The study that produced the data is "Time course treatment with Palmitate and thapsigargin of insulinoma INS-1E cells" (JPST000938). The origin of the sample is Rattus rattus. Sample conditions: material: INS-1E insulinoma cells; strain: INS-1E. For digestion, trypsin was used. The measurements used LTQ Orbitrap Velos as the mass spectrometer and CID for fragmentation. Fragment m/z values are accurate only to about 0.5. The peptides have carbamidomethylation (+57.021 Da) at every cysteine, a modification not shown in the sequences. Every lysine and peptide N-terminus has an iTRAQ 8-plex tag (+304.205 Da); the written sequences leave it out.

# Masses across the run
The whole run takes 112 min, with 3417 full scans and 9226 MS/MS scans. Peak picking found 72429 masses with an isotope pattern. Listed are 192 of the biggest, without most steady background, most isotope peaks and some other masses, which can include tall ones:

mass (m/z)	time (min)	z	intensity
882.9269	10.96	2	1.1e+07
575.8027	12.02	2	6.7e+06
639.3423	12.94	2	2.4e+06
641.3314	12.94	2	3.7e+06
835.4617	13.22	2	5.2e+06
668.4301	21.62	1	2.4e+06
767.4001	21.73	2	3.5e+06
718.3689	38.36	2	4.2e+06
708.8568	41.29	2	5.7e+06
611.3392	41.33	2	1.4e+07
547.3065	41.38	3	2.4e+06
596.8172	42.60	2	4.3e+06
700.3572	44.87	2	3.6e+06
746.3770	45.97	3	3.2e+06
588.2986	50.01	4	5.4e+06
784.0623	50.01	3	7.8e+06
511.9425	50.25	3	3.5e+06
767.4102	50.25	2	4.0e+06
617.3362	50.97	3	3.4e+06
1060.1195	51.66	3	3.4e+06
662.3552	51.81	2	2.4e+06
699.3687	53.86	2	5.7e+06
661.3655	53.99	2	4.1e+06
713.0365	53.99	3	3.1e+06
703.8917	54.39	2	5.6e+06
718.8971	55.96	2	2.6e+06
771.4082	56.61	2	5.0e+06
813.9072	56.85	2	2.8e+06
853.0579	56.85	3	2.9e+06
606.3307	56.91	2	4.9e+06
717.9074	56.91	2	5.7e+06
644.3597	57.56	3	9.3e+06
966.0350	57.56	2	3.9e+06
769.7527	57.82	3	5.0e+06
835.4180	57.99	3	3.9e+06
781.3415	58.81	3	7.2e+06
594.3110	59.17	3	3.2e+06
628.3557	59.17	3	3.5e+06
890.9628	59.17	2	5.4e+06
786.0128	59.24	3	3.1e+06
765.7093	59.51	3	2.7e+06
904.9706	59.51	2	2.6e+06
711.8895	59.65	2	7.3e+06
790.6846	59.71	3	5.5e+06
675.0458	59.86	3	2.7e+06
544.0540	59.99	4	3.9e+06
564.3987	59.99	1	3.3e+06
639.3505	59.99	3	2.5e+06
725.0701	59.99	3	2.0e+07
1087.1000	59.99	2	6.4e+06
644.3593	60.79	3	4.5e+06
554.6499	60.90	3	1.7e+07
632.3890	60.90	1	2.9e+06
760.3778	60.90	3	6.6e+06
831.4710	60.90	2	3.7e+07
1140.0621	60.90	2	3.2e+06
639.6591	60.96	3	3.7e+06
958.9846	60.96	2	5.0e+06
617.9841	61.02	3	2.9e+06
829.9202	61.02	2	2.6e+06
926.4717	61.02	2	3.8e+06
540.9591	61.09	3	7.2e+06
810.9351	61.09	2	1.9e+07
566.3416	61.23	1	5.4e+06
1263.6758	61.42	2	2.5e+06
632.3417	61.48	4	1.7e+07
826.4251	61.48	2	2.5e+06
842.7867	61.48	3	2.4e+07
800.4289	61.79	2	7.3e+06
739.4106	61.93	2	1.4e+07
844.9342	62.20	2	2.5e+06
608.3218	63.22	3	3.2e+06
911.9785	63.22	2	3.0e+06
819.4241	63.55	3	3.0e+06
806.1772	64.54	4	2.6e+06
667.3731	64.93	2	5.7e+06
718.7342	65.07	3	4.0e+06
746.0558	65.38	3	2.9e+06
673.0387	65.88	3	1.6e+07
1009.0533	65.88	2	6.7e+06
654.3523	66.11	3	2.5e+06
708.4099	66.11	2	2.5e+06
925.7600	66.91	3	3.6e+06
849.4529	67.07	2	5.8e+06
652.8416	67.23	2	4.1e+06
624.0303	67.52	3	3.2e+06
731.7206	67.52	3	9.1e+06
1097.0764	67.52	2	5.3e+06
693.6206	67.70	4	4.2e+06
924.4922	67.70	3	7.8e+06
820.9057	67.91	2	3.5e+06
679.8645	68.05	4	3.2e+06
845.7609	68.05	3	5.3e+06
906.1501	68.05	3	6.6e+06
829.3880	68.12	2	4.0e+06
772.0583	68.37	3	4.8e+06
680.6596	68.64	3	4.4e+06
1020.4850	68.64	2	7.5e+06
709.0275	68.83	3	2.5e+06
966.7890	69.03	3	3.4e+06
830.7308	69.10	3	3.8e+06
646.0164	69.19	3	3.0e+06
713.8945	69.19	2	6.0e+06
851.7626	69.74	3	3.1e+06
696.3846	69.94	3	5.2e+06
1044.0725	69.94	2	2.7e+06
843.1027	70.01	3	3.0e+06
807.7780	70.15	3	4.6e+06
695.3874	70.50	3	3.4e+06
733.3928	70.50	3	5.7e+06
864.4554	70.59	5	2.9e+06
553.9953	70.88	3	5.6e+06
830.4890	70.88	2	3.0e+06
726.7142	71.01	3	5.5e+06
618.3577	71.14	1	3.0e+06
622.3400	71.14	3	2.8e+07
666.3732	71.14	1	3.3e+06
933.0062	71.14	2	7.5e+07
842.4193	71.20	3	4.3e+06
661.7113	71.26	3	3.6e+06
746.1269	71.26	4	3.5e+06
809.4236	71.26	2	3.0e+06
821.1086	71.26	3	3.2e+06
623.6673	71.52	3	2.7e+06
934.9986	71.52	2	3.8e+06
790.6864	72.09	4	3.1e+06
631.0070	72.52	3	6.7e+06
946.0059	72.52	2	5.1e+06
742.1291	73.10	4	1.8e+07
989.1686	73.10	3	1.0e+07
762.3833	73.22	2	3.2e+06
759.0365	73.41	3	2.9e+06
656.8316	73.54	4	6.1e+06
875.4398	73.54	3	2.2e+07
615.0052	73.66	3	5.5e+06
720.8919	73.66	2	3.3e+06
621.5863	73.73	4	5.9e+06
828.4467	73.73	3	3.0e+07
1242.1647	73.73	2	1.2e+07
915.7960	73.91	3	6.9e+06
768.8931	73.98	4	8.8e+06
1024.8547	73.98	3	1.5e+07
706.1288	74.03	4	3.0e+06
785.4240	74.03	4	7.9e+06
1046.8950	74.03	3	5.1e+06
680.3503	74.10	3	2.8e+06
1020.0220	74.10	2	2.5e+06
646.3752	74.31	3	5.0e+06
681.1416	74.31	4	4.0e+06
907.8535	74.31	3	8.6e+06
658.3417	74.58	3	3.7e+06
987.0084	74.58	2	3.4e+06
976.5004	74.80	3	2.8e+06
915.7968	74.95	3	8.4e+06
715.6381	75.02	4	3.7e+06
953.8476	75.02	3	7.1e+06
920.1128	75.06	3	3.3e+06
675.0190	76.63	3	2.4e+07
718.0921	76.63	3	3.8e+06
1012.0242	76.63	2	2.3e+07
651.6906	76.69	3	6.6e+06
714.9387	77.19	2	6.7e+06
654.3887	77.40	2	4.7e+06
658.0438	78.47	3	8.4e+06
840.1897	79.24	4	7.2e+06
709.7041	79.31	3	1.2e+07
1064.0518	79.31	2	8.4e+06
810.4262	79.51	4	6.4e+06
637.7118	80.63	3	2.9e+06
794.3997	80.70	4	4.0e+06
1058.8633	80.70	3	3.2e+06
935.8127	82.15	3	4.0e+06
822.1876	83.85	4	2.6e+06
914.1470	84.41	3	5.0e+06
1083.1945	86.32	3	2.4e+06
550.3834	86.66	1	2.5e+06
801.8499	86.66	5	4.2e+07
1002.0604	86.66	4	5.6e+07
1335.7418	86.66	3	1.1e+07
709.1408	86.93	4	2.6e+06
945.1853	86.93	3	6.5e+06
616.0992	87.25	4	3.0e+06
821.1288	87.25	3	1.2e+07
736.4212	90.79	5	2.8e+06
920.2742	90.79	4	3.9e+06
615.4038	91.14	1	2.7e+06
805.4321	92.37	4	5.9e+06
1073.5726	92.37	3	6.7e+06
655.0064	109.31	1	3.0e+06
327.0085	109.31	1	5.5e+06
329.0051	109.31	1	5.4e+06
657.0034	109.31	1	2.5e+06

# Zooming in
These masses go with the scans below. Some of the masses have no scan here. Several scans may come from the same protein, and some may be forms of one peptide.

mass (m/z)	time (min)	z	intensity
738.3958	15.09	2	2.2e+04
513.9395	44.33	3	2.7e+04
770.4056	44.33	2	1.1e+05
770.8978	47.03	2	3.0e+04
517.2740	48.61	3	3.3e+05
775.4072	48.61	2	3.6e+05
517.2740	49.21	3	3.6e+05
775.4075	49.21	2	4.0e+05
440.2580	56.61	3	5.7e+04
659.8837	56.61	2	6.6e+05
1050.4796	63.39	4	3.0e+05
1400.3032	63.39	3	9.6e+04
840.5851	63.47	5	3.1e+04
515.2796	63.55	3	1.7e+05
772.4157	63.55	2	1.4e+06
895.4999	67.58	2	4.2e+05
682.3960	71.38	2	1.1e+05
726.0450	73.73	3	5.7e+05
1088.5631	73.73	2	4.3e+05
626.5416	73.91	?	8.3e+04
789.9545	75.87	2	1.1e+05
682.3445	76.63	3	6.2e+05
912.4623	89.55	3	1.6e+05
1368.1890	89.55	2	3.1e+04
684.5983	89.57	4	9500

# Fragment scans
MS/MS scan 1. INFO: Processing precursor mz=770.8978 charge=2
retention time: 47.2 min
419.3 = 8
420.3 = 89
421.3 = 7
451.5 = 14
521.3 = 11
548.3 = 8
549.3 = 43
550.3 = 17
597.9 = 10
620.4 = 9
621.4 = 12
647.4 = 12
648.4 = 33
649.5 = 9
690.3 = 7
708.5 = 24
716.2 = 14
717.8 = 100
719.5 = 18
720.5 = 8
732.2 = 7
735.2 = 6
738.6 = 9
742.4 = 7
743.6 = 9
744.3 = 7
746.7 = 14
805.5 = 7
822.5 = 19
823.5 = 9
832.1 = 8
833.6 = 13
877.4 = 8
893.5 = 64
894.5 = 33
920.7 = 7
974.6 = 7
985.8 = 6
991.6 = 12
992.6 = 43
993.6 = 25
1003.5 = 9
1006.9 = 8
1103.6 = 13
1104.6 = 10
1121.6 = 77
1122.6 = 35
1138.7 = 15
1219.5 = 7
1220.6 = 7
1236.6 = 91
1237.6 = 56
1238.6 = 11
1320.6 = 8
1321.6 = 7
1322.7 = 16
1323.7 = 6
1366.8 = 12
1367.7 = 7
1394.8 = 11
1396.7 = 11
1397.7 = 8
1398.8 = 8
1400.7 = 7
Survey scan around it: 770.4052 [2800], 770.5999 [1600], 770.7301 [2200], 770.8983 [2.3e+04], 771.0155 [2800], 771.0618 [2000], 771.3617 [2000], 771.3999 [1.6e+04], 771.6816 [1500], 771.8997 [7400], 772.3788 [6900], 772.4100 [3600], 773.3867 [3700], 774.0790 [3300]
Match: DQ[+0.9840]VANSAFVER, leaning / DQVAN[+0.9840]SAFVER, doubtful
The site of the modification is ambiguous.
Source protein: Heat shock protein HSP 90-alpha (Hsp90aa1, P82995, Rattus norvegicus)
Assignments (top candidate): 420.3 = b1+, 1121.6 = y10+, 893.5 = y8+, 549.3 = b2+, 992.6 = y9+, 1122.6 = y10+ 13C, 648.4 = b3+, 894.5 = y8+ 13C, 993.6 = y9+ 13C, 708.5 = y6+, 822.5 = y7+, 719.5 = b4+, 550.3 = y4+, 1138.7 = b8+, 1103.6 = y10-H2O+, 833.6 = b5+, 1366.8 = b10+, 621.4 = y5+, 991.6 = b7+, 521.3 = a2+, 823.5 = y7+ 13C, 649.5 = b3+ 13C, 620.4 = a3+, 720.5 = b4+ 13C, 1367.7 = b10+ 13C, 690.3 = y6-H2O+, 1220.6 = b9-NH3+, 920.7 = b6+, 1219.5 = b9-H2O+, 421.3 = b1+ 13C

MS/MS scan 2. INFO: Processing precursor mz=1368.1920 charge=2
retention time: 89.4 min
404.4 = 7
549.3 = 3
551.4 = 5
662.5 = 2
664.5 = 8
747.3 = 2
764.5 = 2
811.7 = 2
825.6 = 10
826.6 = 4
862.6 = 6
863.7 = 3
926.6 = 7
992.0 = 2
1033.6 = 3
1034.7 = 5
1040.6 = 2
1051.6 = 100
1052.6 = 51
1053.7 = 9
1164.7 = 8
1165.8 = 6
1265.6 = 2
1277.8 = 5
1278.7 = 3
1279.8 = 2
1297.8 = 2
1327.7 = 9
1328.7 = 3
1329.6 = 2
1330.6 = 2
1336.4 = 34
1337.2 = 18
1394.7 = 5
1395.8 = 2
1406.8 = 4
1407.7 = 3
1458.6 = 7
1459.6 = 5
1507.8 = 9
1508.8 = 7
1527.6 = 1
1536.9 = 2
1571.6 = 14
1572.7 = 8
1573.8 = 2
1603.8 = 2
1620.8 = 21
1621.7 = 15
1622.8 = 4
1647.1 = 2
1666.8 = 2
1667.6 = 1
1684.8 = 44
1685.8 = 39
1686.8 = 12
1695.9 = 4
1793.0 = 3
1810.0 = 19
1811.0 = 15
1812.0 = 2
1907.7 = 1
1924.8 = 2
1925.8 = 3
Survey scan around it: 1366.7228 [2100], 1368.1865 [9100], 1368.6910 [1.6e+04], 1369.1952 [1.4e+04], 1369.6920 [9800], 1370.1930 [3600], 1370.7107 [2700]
Match: VFIM[+15.9949]DNCEELIPEYLNFIR, confident
Source protein: Heat shock protein HSP 90-alpha (Hsp90aa1, P82995, Rattus norvegicus)
Assignments: 1051.6 = y8+, 1052.6 = y8+ 13C, 1684.8 = b11+, 1685.8 = b11+ 13C, 1810.0 = y14+, 1811.0 = y14+ 13C, 1571.6 = b10+, 825.6 = y6+, 664.5 = b3+, 1572.7 = b10+ 13C, 1164.7 = y9+, 404.4 = b1+, 926.6 = b5+, 1458.6 = b9+, 1165.8 = y9+ 13C, 551.4 = b2+, 1034.7 = y8-NH3+, 1459.6 = b9+ 13C, 1277.8 = y10+, 1406.8 = y11+, 826.6 = y6+ 13C, 1695.9 = y13+, 1033.6 = y8-H2O+, 1278.7 = y10+ 13C, 549.3 = y4+, 1407.7 = y11+ 13C, 1793.0 = y14-NH3+, 811.7 = b4+, 1040.6 = b6+, 662.5 = y5+, 1666.8 = b11-H2O+

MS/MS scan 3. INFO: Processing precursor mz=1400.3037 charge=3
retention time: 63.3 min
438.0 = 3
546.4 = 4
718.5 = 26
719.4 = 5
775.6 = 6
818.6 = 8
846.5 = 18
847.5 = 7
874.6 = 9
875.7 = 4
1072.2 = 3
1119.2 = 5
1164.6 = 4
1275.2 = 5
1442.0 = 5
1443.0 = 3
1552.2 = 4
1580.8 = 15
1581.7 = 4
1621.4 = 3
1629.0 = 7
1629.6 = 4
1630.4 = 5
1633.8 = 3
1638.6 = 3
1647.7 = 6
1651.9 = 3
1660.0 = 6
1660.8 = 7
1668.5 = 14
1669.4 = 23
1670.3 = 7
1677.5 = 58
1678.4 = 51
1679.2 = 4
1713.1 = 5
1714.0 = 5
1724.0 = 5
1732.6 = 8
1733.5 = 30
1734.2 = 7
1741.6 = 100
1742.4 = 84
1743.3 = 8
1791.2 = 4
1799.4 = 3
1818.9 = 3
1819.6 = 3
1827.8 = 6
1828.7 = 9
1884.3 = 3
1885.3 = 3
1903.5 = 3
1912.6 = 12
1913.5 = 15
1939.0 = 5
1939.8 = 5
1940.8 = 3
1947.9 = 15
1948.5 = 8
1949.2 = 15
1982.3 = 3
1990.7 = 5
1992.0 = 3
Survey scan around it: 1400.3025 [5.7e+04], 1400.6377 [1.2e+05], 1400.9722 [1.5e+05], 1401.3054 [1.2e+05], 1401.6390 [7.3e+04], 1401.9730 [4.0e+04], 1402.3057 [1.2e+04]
Match: AGLGDGAPPGGYGNYGYANSGYNACEEENDRLTESLR, fairly confident
Source protein: BET1 homolog (Bet1, Q62896, Rattus norvegicus)
Assignments: 1741.6 = y32++ or b31++, 1677.5 = y30++, 718.5 = y6+ or b5+, 846.5 = b7+, 1668.5 = y30-H2O++, 1912.6 = y36++, 874.6 = y7+, 818.6 = a7+, 847.5 = b7+ 13C, 1629.0 = y29++, 775.6 = b6+, 1713.1 = y31++, 1442.0 = y25++, 546.4 = b3+, 875.7 = y7+ 13C, 1164.6 = y20++, 1651.9 = b15+, 438.0 = y7++, 1072.2 = y18++

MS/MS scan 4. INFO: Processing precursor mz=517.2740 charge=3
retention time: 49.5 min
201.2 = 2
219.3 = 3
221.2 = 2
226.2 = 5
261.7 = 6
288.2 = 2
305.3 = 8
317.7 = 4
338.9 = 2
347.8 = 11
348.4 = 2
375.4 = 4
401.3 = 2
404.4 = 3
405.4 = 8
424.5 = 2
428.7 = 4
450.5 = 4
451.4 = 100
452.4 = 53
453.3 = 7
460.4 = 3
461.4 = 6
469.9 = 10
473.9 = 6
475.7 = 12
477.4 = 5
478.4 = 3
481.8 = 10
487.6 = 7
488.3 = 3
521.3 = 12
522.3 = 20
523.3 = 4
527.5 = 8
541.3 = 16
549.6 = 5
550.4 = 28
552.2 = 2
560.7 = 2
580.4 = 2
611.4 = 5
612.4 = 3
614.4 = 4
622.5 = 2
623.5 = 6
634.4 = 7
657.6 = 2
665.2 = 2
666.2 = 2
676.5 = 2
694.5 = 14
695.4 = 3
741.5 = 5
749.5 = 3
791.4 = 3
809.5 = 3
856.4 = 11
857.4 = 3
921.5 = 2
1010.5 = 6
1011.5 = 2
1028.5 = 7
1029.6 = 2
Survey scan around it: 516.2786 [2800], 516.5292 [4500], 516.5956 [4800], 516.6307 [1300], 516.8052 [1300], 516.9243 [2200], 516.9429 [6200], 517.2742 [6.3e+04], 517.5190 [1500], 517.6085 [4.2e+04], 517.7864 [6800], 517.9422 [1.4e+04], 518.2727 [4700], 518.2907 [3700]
Match: YCLDDQK, fairly confident
Source protein: MDM2 binding protein (Mtbp, A0A8I5Y8Y0, Rattus norvegicus)
Assignments: 451.4 = y1+, 550.4 = b6++, 541.3 = b6-H2O++, 694.5 = y3+, 856.4 = b4+, 347.8 = y3++, 405.4 = y4++, 741.5 = b3+, 809.5 = y4+, 857.4 = b4+ 13C, 695.4 = y3+ 13C

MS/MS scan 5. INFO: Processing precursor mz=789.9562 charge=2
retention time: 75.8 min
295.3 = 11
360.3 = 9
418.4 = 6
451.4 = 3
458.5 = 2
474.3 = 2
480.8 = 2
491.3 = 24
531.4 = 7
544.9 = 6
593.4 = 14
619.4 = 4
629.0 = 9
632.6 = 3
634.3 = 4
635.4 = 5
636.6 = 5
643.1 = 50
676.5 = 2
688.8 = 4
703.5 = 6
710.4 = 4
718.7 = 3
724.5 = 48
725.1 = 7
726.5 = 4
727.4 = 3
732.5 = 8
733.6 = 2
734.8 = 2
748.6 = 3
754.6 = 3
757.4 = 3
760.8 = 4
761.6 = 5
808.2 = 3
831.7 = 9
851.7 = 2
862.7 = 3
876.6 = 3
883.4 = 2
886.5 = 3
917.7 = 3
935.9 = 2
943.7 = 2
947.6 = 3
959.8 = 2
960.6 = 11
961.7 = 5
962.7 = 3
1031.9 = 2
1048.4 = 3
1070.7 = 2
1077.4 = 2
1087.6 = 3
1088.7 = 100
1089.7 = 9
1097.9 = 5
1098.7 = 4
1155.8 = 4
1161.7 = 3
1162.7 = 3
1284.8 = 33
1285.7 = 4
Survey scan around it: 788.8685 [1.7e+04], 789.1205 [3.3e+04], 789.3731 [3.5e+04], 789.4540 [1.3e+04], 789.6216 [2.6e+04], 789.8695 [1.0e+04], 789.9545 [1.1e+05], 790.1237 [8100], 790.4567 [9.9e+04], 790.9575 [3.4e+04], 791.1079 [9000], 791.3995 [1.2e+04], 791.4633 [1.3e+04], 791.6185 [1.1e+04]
Match: LLTAQEQPVYI, confident
Source protein: Amyloid-beta A4 precursor protein-binding family A member 1 (Apba1, O35430, Rattus norvegicus)
Assignments: 1088.7 = b7+, 1284.8 = b9+, 491.3 = y4+, 960.6 = b6+, 295.3 = y2+, 1089.7 = b7+ 13C, 831.7 = b5+, 531.4 = b2+, 703.5 = b4+, 418.4 = b1+, 961.7 = b6+ 13C, 1285.7 = b9+ 13C, 619.4 = y5+, 632.6 = b3+, 947.6 = y8+, 876.6 = y7+, 1161.7 = y10+, 1070.7 = b7-H2O+

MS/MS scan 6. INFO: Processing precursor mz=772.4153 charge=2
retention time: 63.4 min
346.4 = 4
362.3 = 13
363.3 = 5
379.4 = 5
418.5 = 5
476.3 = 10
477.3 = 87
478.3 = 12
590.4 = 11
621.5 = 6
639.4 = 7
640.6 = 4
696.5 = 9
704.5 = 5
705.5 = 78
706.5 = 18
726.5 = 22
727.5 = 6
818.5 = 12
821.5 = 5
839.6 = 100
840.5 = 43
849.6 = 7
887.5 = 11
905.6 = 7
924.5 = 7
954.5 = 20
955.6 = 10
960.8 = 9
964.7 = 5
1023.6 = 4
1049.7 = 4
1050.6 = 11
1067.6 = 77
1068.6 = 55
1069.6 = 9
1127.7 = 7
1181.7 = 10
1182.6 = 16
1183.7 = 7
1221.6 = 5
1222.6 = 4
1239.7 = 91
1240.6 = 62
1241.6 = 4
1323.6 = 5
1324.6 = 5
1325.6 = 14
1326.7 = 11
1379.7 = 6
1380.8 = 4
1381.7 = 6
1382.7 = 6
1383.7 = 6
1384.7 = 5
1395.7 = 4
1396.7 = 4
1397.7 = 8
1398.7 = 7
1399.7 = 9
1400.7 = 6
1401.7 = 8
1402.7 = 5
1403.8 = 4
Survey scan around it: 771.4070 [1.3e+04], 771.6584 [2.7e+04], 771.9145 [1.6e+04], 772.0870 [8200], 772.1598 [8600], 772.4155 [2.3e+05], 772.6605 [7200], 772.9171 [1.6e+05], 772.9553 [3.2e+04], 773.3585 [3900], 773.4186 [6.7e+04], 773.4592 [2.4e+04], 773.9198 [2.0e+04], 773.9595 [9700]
Match: GDLDISYITSR, confident
Source protein: Cyclin-G-associated kinase (Gak, P97874, Rattus norvegicus)
Assignments: 839.6 = y7+, 477.3 = b2+, 705.5 = b4+, 1067.6 = y9+, 840.5 = y7+ 13C, 726.5 = y6+, 954.5 = y8+, 706.5 = b4+ 13C, 1182.6 = y10+, 362.3 = b1+, 818.5 = b5+, 478.3 = b2+ 13C, 1050.6 = b7-H2O+ or y9-NH3+, 590.4 = b3+, 887.5 = b6-H2O+, 1181.7 = b8+, 955.6 = y8+ 13C, 476.3 = y4+, 905.6 = b6+, 1183.7 = y10+ 13C, 639.4 = y5+, 727.5 = y6+ 13C, 621.5 = y5-H2O+, 821.5 = y7-H2O+, 1049.7 = y9-H2O+, 640.6 = y5+ 13C

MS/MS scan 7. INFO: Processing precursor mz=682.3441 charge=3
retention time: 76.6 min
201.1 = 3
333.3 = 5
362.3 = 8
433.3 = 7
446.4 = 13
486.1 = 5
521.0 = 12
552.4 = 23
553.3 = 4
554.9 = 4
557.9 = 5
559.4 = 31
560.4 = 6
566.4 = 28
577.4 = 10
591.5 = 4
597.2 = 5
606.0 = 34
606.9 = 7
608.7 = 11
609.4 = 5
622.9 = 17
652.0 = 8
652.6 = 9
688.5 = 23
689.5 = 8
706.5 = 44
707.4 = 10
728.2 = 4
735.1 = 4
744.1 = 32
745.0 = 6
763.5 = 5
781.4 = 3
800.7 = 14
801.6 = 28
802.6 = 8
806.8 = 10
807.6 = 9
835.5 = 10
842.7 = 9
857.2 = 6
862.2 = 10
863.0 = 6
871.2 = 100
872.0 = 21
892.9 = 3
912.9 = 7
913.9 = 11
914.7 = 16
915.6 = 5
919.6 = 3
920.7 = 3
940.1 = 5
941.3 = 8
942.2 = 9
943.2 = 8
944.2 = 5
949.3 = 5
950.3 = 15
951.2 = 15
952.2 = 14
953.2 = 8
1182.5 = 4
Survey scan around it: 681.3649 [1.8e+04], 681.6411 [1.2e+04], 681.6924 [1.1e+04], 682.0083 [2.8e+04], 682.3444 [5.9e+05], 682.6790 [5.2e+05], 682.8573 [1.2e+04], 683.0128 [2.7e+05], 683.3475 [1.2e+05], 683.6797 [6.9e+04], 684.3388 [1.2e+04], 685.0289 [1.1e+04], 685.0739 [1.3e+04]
Match: no reliable match

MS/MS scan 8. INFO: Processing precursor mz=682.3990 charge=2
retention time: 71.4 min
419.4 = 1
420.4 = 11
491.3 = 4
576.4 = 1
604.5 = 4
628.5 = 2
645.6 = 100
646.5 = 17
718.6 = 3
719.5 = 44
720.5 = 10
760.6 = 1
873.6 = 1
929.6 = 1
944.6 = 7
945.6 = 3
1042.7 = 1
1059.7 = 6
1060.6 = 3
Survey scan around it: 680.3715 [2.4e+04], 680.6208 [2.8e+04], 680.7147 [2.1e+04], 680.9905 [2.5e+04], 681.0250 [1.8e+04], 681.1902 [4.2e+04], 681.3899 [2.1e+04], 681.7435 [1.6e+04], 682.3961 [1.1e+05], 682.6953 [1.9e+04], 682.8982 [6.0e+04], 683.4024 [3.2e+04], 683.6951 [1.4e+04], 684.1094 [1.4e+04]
Match: DAIDPLLFR, confident
Source protein: Bromodomain adjacent to zinc finger domain protein 1A (Baz1a, F1M4U9, Rattus norvegicus)
Assignments: 645.6 = y5+, 719.5 = b4+, 646.5 = y5+ 13C, 420.4 = b1+, 720.5 = b4+ 13C, 944.6 = y8+, 491.3 = b2+, 604.5 = b3+, 945.6 = y8+ 13C, 628.5 = y5-NH3+, 760.6 = y6+, 873.6 = y7+, 1042.7 = b7+, 929.6 = b6+

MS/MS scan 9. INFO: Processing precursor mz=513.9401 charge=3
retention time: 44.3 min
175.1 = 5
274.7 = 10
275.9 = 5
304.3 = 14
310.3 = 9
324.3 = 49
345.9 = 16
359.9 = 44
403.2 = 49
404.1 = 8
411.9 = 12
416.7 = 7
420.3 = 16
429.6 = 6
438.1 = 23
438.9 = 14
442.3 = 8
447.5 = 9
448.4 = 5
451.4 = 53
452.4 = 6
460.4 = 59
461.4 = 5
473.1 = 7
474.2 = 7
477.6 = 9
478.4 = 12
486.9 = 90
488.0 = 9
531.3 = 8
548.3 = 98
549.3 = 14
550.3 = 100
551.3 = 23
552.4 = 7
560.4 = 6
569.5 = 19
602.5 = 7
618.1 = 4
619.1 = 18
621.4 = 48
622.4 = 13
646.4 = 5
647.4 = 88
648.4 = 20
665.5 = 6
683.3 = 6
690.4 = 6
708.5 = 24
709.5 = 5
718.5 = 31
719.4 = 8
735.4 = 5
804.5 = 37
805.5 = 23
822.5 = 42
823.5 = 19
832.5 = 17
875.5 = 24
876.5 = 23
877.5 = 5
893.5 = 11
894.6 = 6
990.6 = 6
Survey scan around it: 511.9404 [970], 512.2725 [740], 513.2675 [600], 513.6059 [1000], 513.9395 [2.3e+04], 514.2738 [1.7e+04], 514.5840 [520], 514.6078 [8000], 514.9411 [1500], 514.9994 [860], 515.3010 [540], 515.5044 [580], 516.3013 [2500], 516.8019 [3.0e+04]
Match: DQVANSAFVER, confident
Source protein: Heat shock protein HSP 90-alpha (Hsp90aa1, P82995, Rattus norvegicus)
Assignments: 550.3 = y4+, 548.3 = b2+, 486.9 = b7-H2O++, 647.4 = b3+, 460.4 = b6++, 451.4 = b6-H2O++, 324.3 = b3++, 403.2 = y3+, 621.4 = y5+, 359.9 = b4++, 822.5 = y7+, 718.5 = b4+, 708.5 = y6+, 551.3 = y4+ 13C, 648.4 = b3+ 13C, 569.5 = b8++, 823.5 = y7+ 13C, 619.1 = b9++, 832.5 = b5+, 420.3 = b1+, 345.9 = y6-H2O++, 549.3 = b2+ 13C, 304.3 = y2+, 622.4 = y5+ 13C, 411.9 = y7++, 893.5 = y8+, 274.7 = b2++, 447.5 = y8++, 719.4 = b4+ 13C, 404.1 = y3+ 13C, 531.3 = b2-NH3+, 416.7 = b5++, 990.6 = b7+, 560.4 = b8-H2O++, 894.6 = y8+ 13C, 709.5 = y6+ 13C, 175.1 = y1+

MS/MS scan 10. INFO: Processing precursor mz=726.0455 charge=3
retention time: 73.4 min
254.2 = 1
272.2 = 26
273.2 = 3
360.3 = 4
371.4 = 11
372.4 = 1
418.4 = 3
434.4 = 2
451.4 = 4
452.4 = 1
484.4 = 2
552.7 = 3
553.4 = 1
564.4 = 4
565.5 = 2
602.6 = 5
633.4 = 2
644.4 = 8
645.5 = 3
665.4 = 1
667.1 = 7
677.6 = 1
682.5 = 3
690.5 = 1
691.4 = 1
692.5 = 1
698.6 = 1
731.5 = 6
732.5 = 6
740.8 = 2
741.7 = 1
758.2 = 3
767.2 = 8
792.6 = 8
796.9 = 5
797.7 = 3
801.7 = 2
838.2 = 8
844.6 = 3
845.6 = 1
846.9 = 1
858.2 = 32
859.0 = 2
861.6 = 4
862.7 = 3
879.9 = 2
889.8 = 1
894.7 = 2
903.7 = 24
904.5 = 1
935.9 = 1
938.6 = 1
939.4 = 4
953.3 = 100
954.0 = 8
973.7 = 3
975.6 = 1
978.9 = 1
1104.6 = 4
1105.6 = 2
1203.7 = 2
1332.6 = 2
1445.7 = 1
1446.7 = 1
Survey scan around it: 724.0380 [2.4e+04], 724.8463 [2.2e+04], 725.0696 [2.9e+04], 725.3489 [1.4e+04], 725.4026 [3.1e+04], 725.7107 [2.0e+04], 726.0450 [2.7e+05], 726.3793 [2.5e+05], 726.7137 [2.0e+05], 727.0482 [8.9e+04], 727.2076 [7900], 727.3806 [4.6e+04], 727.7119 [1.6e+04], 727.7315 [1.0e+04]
Match: EQAVEGGEVELSCLVPR, confident
Source protein: Cell adhesion molecule 4 (Cadm4, Q1WIM1, Rattus norvegicus)
Assignments: 953.3 = b15++, 272.2 = y2+, 903.7 = b14++, 371.4 = y3+, 644.4 = y5+, 767.2 = b12++, 838.2 = b13-H2O++, 667.1 = b10++, 731.5 = y6+, 732.5 = b4+, 602.6 = b9++, 1104.6 = b8+, 861.6 = b5+, 844.6 = y7+, 862.7 = b5+ 13C, 645.5 = y5+ 13C, 973.7 = y8+, 758.2 = b12-H2O++, 1203.7 = b9+, 484.4 = y4+, 1105.6 = b8+ 13C, 372.4 = y3+ 13C, 845.6 = y7+ 13C

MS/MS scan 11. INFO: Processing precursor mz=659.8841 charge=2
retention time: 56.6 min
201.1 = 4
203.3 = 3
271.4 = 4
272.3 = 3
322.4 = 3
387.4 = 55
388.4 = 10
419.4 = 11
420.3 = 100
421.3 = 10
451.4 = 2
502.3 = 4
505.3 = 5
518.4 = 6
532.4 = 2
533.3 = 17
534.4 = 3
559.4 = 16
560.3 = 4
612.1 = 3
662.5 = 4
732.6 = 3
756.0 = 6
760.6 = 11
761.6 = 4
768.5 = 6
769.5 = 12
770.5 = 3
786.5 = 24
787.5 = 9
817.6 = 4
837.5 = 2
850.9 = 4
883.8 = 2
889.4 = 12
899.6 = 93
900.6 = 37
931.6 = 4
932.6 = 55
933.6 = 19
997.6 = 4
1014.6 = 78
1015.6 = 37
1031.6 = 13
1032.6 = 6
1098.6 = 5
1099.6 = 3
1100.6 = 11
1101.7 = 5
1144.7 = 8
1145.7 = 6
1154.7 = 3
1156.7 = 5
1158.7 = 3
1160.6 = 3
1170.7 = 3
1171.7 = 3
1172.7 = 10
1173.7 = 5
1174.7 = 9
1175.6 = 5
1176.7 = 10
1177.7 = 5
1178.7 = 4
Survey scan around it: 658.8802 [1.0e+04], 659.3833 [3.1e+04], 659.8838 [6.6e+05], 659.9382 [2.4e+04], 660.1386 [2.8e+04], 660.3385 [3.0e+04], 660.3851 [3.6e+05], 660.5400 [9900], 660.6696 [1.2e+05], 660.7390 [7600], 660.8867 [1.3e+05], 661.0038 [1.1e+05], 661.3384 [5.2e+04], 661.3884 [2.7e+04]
Match: DIQVGDVIR, confident
Source protein: Phospholipid-transporting ATPase IC (Atp8b1, D4AA47, Rattus norvegicus)
Assignments: 420.3 = b1+, 899.6 = y8+, 1014.6 = b7-NH3+, 932.6 = b6+, 387.4 = y3+, 1015.6 = b7-NH3+ 13C, 900.6 = y8+ 13C, 786.5 = y7+, 933.6 = b6+ 13C, 533.3 = b2+, 559.4 = y5+, 1031.6 = b7+, 769.5 = y7-NH3+, 760.6 = b4+, 388.4 = y3+ 13C, 421.3 = b1+ 13C, 787.5 = y7+ 13C, 1144.7 = b8+, 768.5 = y7-H2O+, 1032.6 = b7+ 13C, 1145.7 = b8+ 13C, 505.3 = a2+, 502.3 = y4+, 761.6 = b4+ 13C, 817.6 = b5+, 560.3 = y5+ 13C, 770.5 = y7-NH3+ 13C, 732.6 = a4+, 534.4 = b2+ 13C

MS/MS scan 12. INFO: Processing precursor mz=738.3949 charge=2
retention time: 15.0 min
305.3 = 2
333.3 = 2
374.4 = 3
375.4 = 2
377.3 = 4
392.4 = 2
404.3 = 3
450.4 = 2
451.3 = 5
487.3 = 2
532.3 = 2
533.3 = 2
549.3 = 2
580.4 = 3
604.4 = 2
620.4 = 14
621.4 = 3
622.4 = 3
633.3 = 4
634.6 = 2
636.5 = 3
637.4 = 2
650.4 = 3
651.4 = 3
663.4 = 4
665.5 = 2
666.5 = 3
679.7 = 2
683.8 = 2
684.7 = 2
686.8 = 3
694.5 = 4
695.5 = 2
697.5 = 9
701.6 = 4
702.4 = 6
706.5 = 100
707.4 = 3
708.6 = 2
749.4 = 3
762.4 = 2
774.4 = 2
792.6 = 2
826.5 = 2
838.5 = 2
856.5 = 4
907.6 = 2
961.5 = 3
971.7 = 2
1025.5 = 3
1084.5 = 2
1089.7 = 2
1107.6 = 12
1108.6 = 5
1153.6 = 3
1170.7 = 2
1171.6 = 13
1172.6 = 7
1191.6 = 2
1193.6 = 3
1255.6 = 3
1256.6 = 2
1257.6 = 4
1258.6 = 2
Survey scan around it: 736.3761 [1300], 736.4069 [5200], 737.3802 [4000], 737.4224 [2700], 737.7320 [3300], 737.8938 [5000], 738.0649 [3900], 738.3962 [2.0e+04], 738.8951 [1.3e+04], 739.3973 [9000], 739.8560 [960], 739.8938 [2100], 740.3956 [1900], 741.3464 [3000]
Match: SLDEM[+15.9949]EK, fairly confident
Source protein: Splicing factor proline and glutamine rich (Sfpq, A0ABZ3NND6, Rattus norvegicus)
Assignments: 620.4 = b3+, 451.3 = y1+, 856.5 = y4+, 621.4 = b3+ 13C, 1025.5 = b6+, 580.4 = y2+, 749.4 = b4+, 392.4 = b1+

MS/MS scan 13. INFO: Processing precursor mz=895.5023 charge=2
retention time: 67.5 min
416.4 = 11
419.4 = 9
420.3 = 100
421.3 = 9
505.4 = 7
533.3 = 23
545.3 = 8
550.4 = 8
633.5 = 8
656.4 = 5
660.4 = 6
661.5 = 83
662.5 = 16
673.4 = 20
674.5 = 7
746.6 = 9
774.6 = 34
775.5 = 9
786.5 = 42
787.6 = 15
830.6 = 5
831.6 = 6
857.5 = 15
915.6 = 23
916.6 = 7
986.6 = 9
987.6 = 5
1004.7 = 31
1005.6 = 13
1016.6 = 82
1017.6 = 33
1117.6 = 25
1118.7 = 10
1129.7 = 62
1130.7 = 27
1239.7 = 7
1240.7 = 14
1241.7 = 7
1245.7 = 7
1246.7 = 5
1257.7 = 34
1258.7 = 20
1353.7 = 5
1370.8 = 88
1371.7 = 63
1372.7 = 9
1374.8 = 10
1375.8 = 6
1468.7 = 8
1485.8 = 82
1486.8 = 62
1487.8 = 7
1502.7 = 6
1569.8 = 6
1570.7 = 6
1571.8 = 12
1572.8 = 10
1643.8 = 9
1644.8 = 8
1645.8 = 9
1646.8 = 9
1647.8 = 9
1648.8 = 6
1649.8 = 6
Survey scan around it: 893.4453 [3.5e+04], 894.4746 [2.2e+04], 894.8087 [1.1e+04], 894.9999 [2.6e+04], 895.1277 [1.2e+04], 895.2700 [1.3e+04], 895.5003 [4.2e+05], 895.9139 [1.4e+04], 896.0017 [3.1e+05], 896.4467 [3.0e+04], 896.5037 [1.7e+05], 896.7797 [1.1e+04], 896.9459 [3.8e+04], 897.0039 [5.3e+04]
Match: DLQITEIQEQLR, confident
Source protein: BRCA1-associated protein (Brap, A6J1D1, Rattus norvegicus)
Assignments: 420.3 = b1+, 1370.8 = y11+, 661.5 = b3+, 1016.6 = y8+, 1371.7 = y11+ 13C, 1129.7 = y9+, 786.5 = y6+, 1257.7 = y10+, 774.6 = b4+, 1017.6 = y8+ 13C, 1004.7 = b6+, 1130.7 = y9+ 13C, 1117.6 = b7+, 915.6 = y7+, 533.3 = b2+, 673.4 = y5+, 1258.7 = y10+ 13C, 662.5 = b3+ 13C, 787.6 = y6+ 13C, 857.5 = b5-H2O+, 1240.7 = y10-NH3+, 1005.6 = b6+ 13C, 416.4 = y3+, 1118.7 = b7+ 13C, 1374.8 = b9+, 746.6 = a4+, 421.3 = b1+ 13C, 986.6 = b6-H2O+, 775.5 = b4+ 13C, 633.5 = a3+, 545.3 = y4+, 1245.7 = b8+, 505.4 = a2+, 916.6 = y7+ 13C, 1241.7 = y10-NH3+ 13C, 674.5 = y5+ 13C, 1239.7 = y10-H2O+, 1375.8 = b9+ 13C, 656.4 = y5-NH3+, 1246.7 = b8+ 13C, 1353.7 = y11-NH3+

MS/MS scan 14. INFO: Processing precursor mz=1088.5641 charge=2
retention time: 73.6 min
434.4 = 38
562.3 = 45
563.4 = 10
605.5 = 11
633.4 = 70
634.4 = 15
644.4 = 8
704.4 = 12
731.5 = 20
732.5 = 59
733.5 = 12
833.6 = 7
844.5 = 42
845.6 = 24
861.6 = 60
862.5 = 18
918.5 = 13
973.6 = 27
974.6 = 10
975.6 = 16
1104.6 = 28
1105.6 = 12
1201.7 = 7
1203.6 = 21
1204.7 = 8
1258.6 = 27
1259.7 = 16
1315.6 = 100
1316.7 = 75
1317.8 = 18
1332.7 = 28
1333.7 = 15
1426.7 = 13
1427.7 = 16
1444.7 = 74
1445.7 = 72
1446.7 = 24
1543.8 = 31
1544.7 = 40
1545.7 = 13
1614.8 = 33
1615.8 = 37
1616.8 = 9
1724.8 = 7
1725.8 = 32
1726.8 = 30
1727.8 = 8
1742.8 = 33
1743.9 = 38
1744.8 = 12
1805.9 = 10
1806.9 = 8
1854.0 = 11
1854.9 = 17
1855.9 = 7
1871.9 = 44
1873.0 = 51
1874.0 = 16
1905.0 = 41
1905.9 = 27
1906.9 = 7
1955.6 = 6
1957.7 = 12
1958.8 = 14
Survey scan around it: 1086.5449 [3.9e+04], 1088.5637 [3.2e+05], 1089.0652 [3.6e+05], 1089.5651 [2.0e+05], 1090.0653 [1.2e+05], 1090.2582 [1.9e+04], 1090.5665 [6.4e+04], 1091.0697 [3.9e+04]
Same neutral mass as scan 10, in a different charge state and at about the same time. Shared peaks include that scan's b4+, b5+, b8+, b9+, y5+, y6+, y7+ and y8+.
Match: EQAVEGGEVELSCLVPR, confident
Source protein: Cell adhesion molecule 4 (Cadm4, Q1WIM1, Rattus norvegicus)
Assignments: 1315.6 = y12+, 1316.7 = y12+ 13C, 1444.7 = y13+, 633.4 = b3+, 861.6 = b5+, 732.5 = b4+, 562.3 = b2+, 844.5 = y7+, 1905.0 = b15+, 1743.9 = y16+ 13C, 434.4 = b1+, 1615.8 = y15+ 13C, 1742.8 = y16+, 1614.8 = y15+, 1543.8 = y14+, 1332.7 = b10+, 1104.6 = b8+, 973.6 = y8+, 1905.9 = b15+ 13C, 1258.6 = y11+, 845.6 = y7+ 13C, 1203.6 = b9+, 731.5 = y6+, 862.5 = b5+ 13C, 1427.7 = b11-H2O+ or y13-NH3+, 1259.7 = y11+ 13C, 975.6 = b7+, 1333.7 = b10+ 13C, 634.4 = b3+ 13C, 918.5 = b6+, 1426.7 = y13-H2O+, 1105.6 = b8+ 13C, 733.5 = b4+ 13C, 704.4 = a4+, 605.5 = a3+, 1805.9 = b14+, 974.6 = y8+ 13C, 563.4 = b2+ 13C, 644.4 = y5+, 1204.7 = b9+ 13C, 1806.9 = b14+ 13C, 1201.7 = y10+, 833.6 = a5+, 1724.8 = y16-H2O+

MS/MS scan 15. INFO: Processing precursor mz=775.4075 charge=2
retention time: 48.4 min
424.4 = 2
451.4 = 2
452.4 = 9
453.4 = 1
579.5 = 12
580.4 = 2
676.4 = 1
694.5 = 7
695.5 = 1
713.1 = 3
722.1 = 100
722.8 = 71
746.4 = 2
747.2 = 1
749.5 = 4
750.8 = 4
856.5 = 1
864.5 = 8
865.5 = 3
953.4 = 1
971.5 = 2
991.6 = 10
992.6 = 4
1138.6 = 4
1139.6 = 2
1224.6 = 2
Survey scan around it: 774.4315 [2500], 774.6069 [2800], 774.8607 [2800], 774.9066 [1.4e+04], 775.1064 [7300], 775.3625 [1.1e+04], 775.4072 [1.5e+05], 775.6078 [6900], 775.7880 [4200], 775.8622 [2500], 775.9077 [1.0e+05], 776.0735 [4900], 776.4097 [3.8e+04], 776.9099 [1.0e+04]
Same neutral mass as scan 4, at another charge. Shared peaks include that scan's b4+, y1+ and y3+.
Match: YCLDDQK, fairly confident
Source protein: MDM2 binding protein (Mtbp, A0A8I5Y8Y0, Rattus norvegicus)
Assignments: 579.5 = y2+, 694.5 = y3+, 971.5 = b5+, 580.4 = y2+ 13C, 451.4 = y1+, 695.5 = y3+ 13C, 856.5 = b4+

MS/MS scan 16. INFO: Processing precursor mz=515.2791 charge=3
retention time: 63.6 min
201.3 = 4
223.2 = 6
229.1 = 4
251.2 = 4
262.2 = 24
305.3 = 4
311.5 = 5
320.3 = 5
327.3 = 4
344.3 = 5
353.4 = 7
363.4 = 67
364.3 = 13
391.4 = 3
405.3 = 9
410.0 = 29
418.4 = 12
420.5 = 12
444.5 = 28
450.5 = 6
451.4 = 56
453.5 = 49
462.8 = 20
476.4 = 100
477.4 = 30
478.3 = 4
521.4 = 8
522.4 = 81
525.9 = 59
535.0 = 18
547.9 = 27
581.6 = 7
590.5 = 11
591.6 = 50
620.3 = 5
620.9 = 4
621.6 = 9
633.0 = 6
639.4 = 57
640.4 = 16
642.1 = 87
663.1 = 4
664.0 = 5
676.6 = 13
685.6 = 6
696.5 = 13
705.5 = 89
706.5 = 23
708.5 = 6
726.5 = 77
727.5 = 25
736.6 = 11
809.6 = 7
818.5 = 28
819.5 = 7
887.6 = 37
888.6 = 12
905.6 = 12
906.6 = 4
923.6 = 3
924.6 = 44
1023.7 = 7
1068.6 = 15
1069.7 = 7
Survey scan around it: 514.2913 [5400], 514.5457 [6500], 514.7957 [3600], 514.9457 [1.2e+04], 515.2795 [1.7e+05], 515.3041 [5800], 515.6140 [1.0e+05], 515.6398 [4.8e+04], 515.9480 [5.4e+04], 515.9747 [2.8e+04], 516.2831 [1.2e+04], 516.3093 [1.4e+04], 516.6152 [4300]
The same neutral mass as scan 6, in a different charge state and at about the same time. Recurring here: scan 6's b3+, b4+, b5+, b6+, y4+, y5+ and y6+.
Match: GDLDISYITSR, confident
Source protein: Cyclin-G-associated kinase (Gak, P97874, Rattus norvegicus)
Assignments: 476.4 = y4+, 705.5 = b4+, 642.1 = b9++, 726.5 = y6+, 363.4 = y3+, 639.4 = y5+, 591.6 = b8++, 453.5 = b6++, 887.6 = b6-H2O+, 410.0 = b5++, 818.5 = b5+, 444.5 = b6-H2O++, 727.5 = y6+ 13C, 262.2 = y2+, 706.5 = b4+ 13C, 640.4 = y5+ 13C, 1068.6 = b7+, 364.3 = y3+ 13C, 676.6 = b10-H2O++, 420.5 = y7++, 888.6 = b6-H2O+ 13C, 905.6 = b6+, 590.5 = b3+, 1069.7 = b7+ 13C, 819.5 = b5+ 13C, 685.6 = b10++, 708.5 = y6-H2O+, 633.0 = b9-H2O++, 320.3 = y5++, 906.6 = b6+ 13C

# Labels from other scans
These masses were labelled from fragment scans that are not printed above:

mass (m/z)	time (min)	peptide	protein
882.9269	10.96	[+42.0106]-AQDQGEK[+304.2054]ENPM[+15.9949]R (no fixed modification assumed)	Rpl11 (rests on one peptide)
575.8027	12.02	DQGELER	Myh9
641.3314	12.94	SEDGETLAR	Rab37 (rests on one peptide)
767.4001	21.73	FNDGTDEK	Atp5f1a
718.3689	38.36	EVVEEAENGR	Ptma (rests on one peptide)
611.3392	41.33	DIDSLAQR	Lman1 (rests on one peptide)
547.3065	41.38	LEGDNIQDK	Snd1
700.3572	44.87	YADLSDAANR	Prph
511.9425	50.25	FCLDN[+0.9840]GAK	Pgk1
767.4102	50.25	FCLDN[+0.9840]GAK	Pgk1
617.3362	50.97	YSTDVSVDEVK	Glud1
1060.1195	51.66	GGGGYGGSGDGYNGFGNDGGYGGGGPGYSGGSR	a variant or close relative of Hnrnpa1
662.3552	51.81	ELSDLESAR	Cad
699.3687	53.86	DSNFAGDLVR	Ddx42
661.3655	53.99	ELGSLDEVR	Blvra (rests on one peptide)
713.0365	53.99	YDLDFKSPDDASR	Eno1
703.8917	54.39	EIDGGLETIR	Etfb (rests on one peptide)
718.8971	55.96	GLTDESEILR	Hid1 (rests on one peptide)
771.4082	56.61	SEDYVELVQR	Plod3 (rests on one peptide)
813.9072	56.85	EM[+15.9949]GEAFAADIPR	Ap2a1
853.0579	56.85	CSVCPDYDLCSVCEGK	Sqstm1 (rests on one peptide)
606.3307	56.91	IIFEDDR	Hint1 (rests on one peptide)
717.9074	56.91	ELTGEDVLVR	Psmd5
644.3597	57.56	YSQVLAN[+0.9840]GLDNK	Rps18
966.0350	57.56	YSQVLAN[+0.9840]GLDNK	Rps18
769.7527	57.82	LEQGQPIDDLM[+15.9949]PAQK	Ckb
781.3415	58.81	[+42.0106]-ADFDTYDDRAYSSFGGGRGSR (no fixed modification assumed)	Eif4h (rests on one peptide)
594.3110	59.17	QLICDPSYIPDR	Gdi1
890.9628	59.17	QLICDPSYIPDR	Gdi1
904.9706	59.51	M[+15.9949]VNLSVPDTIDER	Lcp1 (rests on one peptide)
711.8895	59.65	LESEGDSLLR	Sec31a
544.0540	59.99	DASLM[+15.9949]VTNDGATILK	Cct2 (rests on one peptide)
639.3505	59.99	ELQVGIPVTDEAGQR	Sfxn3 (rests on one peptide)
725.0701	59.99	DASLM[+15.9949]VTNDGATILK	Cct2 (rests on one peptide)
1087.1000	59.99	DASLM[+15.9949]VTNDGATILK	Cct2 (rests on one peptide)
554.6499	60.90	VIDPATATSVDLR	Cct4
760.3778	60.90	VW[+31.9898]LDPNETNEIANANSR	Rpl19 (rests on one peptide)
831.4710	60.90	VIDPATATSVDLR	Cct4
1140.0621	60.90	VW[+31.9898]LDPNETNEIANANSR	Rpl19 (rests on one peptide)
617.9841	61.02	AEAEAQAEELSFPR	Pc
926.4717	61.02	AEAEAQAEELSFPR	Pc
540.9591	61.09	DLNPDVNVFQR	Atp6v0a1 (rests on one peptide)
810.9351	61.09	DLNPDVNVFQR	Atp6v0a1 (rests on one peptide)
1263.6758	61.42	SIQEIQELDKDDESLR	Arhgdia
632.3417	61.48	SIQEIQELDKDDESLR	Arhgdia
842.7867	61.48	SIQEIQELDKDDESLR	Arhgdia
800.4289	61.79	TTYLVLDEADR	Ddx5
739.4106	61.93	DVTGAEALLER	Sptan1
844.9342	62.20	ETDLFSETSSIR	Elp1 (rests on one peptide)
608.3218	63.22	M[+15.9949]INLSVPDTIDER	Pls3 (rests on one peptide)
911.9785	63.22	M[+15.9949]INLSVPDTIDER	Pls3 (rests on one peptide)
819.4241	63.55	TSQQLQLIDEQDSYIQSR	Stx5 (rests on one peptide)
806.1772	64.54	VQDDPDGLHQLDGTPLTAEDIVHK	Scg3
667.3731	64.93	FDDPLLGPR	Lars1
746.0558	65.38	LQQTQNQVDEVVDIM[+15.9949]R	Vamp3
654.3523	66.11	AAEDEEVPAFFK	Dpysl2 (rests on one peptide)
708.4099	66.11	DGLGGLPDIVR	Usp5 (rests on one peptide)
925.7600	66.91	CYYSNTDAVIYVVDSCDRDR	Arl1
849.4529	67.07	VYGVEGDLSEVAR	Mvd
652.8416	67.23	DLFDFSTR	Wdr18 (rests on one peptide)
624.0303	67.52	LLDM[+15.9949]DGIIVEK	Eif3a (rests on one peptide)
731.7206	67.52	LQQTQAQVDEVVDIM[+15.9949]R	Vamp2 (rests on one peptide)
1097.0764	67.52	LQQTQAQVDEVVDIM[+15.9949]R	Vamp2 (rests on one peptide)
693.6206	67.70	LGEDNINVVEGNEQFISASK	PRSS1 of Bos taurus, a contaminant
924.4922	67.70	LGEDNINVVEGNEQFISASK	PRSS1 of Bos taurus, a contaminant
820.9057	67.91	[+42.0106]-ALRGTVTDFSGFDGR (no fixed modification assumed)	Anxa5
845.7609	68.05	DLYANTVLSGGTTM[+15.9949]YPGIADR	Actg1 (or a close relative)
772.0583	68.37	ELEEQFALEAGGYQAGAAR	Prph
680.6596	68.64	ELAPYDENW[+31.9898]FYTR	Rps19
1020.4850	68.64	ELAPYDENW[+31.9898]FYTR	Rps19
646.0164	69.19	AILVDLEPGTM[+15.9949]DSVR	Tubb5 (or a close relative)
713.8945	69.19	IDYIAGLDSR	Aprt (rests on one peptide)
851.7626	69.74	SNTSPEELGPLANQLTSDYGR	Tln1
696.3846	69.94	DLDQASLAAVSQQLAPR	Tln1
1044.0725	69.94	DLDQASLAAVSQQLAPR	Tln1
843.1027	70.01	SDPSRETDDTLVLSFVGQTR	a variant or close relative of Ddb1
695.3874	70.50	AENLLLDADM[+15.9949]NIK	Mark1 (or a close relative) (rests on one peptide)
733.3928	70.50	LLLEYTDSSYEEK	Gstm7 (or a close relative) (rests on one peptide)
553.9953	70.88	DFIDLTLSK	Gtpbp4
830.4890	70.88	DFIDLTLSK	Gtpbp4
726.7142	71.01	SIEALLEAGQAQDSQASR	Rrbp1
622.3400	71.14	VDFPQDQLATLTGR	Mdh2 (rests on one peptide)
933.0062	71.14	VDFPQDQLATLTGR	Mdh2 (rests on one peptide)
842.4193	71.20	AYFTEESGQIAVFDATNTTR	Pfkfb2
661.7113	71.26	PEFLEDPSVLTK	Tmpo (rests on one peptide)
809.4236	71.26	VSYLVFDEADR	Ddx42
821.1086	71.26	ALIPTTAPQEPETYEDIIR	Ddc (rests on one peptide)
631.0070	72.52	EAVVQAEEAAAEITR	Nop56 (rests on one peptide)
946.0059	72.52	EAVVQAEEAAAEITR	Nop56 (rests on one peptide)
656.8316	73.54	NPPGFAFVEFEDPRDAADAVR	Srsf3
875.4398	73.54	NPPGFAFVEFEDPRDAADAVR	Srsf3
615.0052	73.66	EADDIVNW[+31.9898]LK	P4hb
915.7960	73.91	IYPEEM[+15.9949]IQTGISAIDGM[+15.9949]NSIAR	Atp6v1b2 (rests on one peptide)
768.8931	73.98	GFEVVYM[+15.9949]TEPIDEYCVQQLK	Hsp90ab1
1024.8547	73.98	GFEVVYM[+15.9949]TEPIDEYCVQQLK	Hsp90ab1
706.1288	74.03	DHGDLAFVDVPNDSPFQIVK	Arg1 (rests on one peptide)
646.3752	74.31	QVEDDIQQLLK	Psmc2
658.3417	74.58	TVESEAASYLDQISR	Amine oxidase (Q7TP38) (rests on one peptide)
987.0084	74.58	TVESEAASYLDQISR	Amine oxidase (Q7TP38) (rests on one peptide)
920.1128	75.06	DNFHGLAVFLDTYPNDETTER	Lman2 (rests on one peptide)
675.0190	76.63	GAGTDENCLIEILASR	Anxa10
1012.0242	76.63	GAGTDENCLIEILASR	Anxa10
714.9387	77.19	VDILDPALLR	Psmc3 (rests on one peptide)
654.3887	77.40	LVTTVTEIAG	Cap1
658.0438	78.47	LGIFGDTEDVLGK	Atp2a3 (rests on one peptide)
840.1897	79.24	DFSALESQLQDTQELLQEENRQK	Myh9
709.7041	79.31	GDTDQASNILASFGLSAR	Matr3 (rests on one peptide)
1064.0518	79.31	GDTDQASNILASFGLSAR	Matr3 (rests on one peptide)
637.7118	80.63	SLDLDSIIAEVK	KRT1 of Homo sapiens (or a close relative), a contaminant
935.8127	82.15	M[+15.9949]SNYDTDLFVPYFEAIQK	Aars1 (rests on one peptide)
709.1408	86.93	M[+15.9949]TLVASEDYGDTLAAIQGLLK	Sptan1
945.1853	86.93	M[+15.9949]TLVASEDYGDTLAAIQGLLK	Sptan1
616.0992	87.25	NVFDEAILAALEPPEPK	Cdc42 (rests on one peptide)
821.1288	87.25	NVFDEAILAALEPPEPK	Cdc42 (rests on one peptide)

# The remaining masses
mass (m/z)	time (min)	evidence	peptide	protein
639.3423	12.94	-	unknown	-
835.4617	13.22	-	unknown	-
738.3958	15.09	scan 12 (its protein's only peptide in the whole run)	SLDEM[+15.9949]EK	Sfpq (rests on one peptide)
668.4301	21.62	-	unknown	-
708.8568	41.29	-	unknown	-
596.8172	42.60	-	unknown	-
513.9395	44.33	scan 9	DQVANSAFVER	Hsp90aa1
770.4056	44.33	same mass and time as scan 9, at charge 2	DQVANSAFVER	Hsp90aa1
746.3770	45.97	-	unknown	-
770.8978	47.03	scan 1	DQ[+0.9840]VANSAFVER (site uncertain)	Hsp90aa1
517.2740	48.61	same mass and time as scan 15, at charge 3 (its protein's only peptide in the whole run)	YCLDDQK	Mtbp (rests on one peptide)
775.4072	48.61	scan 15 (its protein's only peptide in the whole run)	YCLDDQK	Mtbp (rests on one peptide)
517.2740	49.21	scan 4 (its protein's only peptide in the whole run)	YCLDDQK	Mtbp (rests on one peptide)
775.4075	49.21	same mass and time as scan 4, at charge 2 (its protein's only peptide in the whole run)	YCLDDQK	Mtbp (rests on one peptide)
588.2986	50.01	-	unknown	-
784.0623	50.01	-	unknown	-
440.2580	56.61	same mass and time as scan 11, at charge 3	DIQVGDVIR	Atp8b1
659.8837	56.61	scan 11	DIQVGDVIR	Atp8b1
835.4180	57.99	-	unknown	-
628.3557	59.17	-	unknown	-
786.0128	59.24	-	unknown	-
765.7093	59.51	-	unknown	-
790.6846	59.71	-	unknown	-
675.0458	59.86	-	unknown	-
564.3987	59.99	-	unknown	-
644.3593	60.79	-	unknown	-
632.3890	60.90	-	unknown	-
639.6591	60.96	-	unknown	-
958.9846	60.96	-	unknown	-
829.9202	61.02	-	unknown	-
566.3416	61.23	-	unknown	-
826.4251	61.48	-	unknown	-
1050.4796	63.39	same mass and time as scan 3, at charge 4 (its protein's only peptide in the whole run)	AGLGDGAPPGGYGNYGYANSGYNACEEENDRLTESLR	Bet1 (rests on one peptide)
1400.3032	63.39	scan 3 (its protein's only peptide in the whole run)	AGLGDGAPPGGYGNYGYANSGYNACEEENDRLTESLR	Bet1 (rests on one peptide)
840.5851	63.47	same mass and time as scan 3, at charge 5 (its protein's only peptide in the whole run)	AGLGDGAPPGGYGNYGYANSGYNACEEENDRLTESLR	Bet1 (rests on one peptide)
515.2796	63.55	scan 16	GDLDISYITSR	Gak
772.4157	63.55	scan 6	GDLDISYITSR	Gak
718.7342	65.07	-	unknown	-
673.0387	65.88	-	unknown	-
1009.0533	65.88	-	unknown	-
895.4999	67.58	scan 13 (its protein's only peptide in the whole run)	DLQITEIQEQLR	Brap (rests on one peptide)
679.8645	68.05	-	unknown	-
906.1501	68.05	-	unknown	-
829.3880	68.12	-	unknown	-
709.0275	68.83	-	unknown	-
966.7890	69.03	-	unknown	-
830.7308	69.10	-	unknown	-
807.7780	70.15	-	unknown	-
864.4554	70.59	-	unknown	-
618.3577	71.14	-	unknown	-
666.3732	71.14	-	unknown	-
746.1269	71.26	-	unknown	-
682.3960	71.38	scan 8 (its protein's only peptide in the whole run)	DAIDPLLFR	Baz1a (rests on one peptide)
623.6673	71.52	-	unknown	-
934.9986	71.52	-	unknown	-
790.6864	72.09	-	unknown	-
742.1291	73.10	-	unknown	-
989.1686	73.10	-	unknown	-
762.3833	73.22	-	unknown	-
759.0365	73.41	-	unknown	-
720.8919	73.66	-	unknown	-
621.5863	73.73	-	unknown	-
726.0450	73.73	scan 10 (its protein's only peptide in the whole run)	EQAVEGGEVELSCLVPR	Cadm4 (rests on one peptide)
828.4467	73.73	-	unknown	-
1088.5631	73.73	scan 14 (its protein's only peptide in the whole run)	EQAVEGGEVELSCLVPR	Cadm4 (rests on one peptide)
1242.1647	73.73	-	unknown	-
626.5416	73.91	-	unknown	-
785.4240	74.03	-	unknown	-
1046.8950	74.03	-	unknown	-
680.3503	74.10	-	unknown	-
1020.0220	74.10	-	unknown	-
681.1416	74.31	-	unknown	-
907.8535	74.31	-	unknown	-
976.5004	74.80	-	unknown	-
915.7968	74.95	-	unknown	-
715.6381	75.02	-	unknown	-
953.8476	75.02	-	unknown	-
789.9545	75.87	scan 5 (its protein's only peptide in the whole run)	LLTAQEQPVYI	Apba1 (rests on one peptide)
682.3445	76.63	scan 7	unknown	-
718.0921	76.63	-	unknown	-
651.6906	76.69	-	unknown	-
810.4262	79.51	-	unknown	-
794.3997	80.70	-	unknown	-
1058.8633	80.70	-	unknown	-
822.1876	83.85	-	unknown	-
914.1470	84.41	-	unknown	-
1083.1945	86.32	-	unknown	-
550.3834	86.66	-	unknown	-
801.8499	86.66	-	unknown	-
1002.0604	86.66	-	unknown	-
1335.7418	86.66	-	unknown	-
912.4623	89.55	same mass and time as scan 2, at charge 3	VFIM[+15.9949]DNCEELIPEYLNFIR	Hsp90aa1
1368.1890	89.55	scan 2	VFIM[+15.9949]DNCEELIPEYLNFIR	Hsp90aa1
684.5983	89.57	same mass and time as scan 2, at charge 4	VFIM[+15.9949]DNCEELIPEYLNFIR	Hsp90aa1
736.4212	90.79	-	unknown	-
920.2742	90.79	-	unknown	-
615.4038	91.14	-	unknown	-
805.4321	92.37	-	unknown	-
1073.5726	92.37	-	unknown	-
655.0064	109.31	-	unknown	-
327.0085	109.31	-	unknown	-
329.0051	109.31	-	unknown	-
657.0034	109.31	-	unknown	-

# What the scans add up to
- Scans 1, 2 and 9: 2 peptides of Heat shock protein HSP 90-alpha (Hsp90aa1, P82995, Rattus norvegicus). These scans cover residues 369-387 and 501-511 of its 733 residues.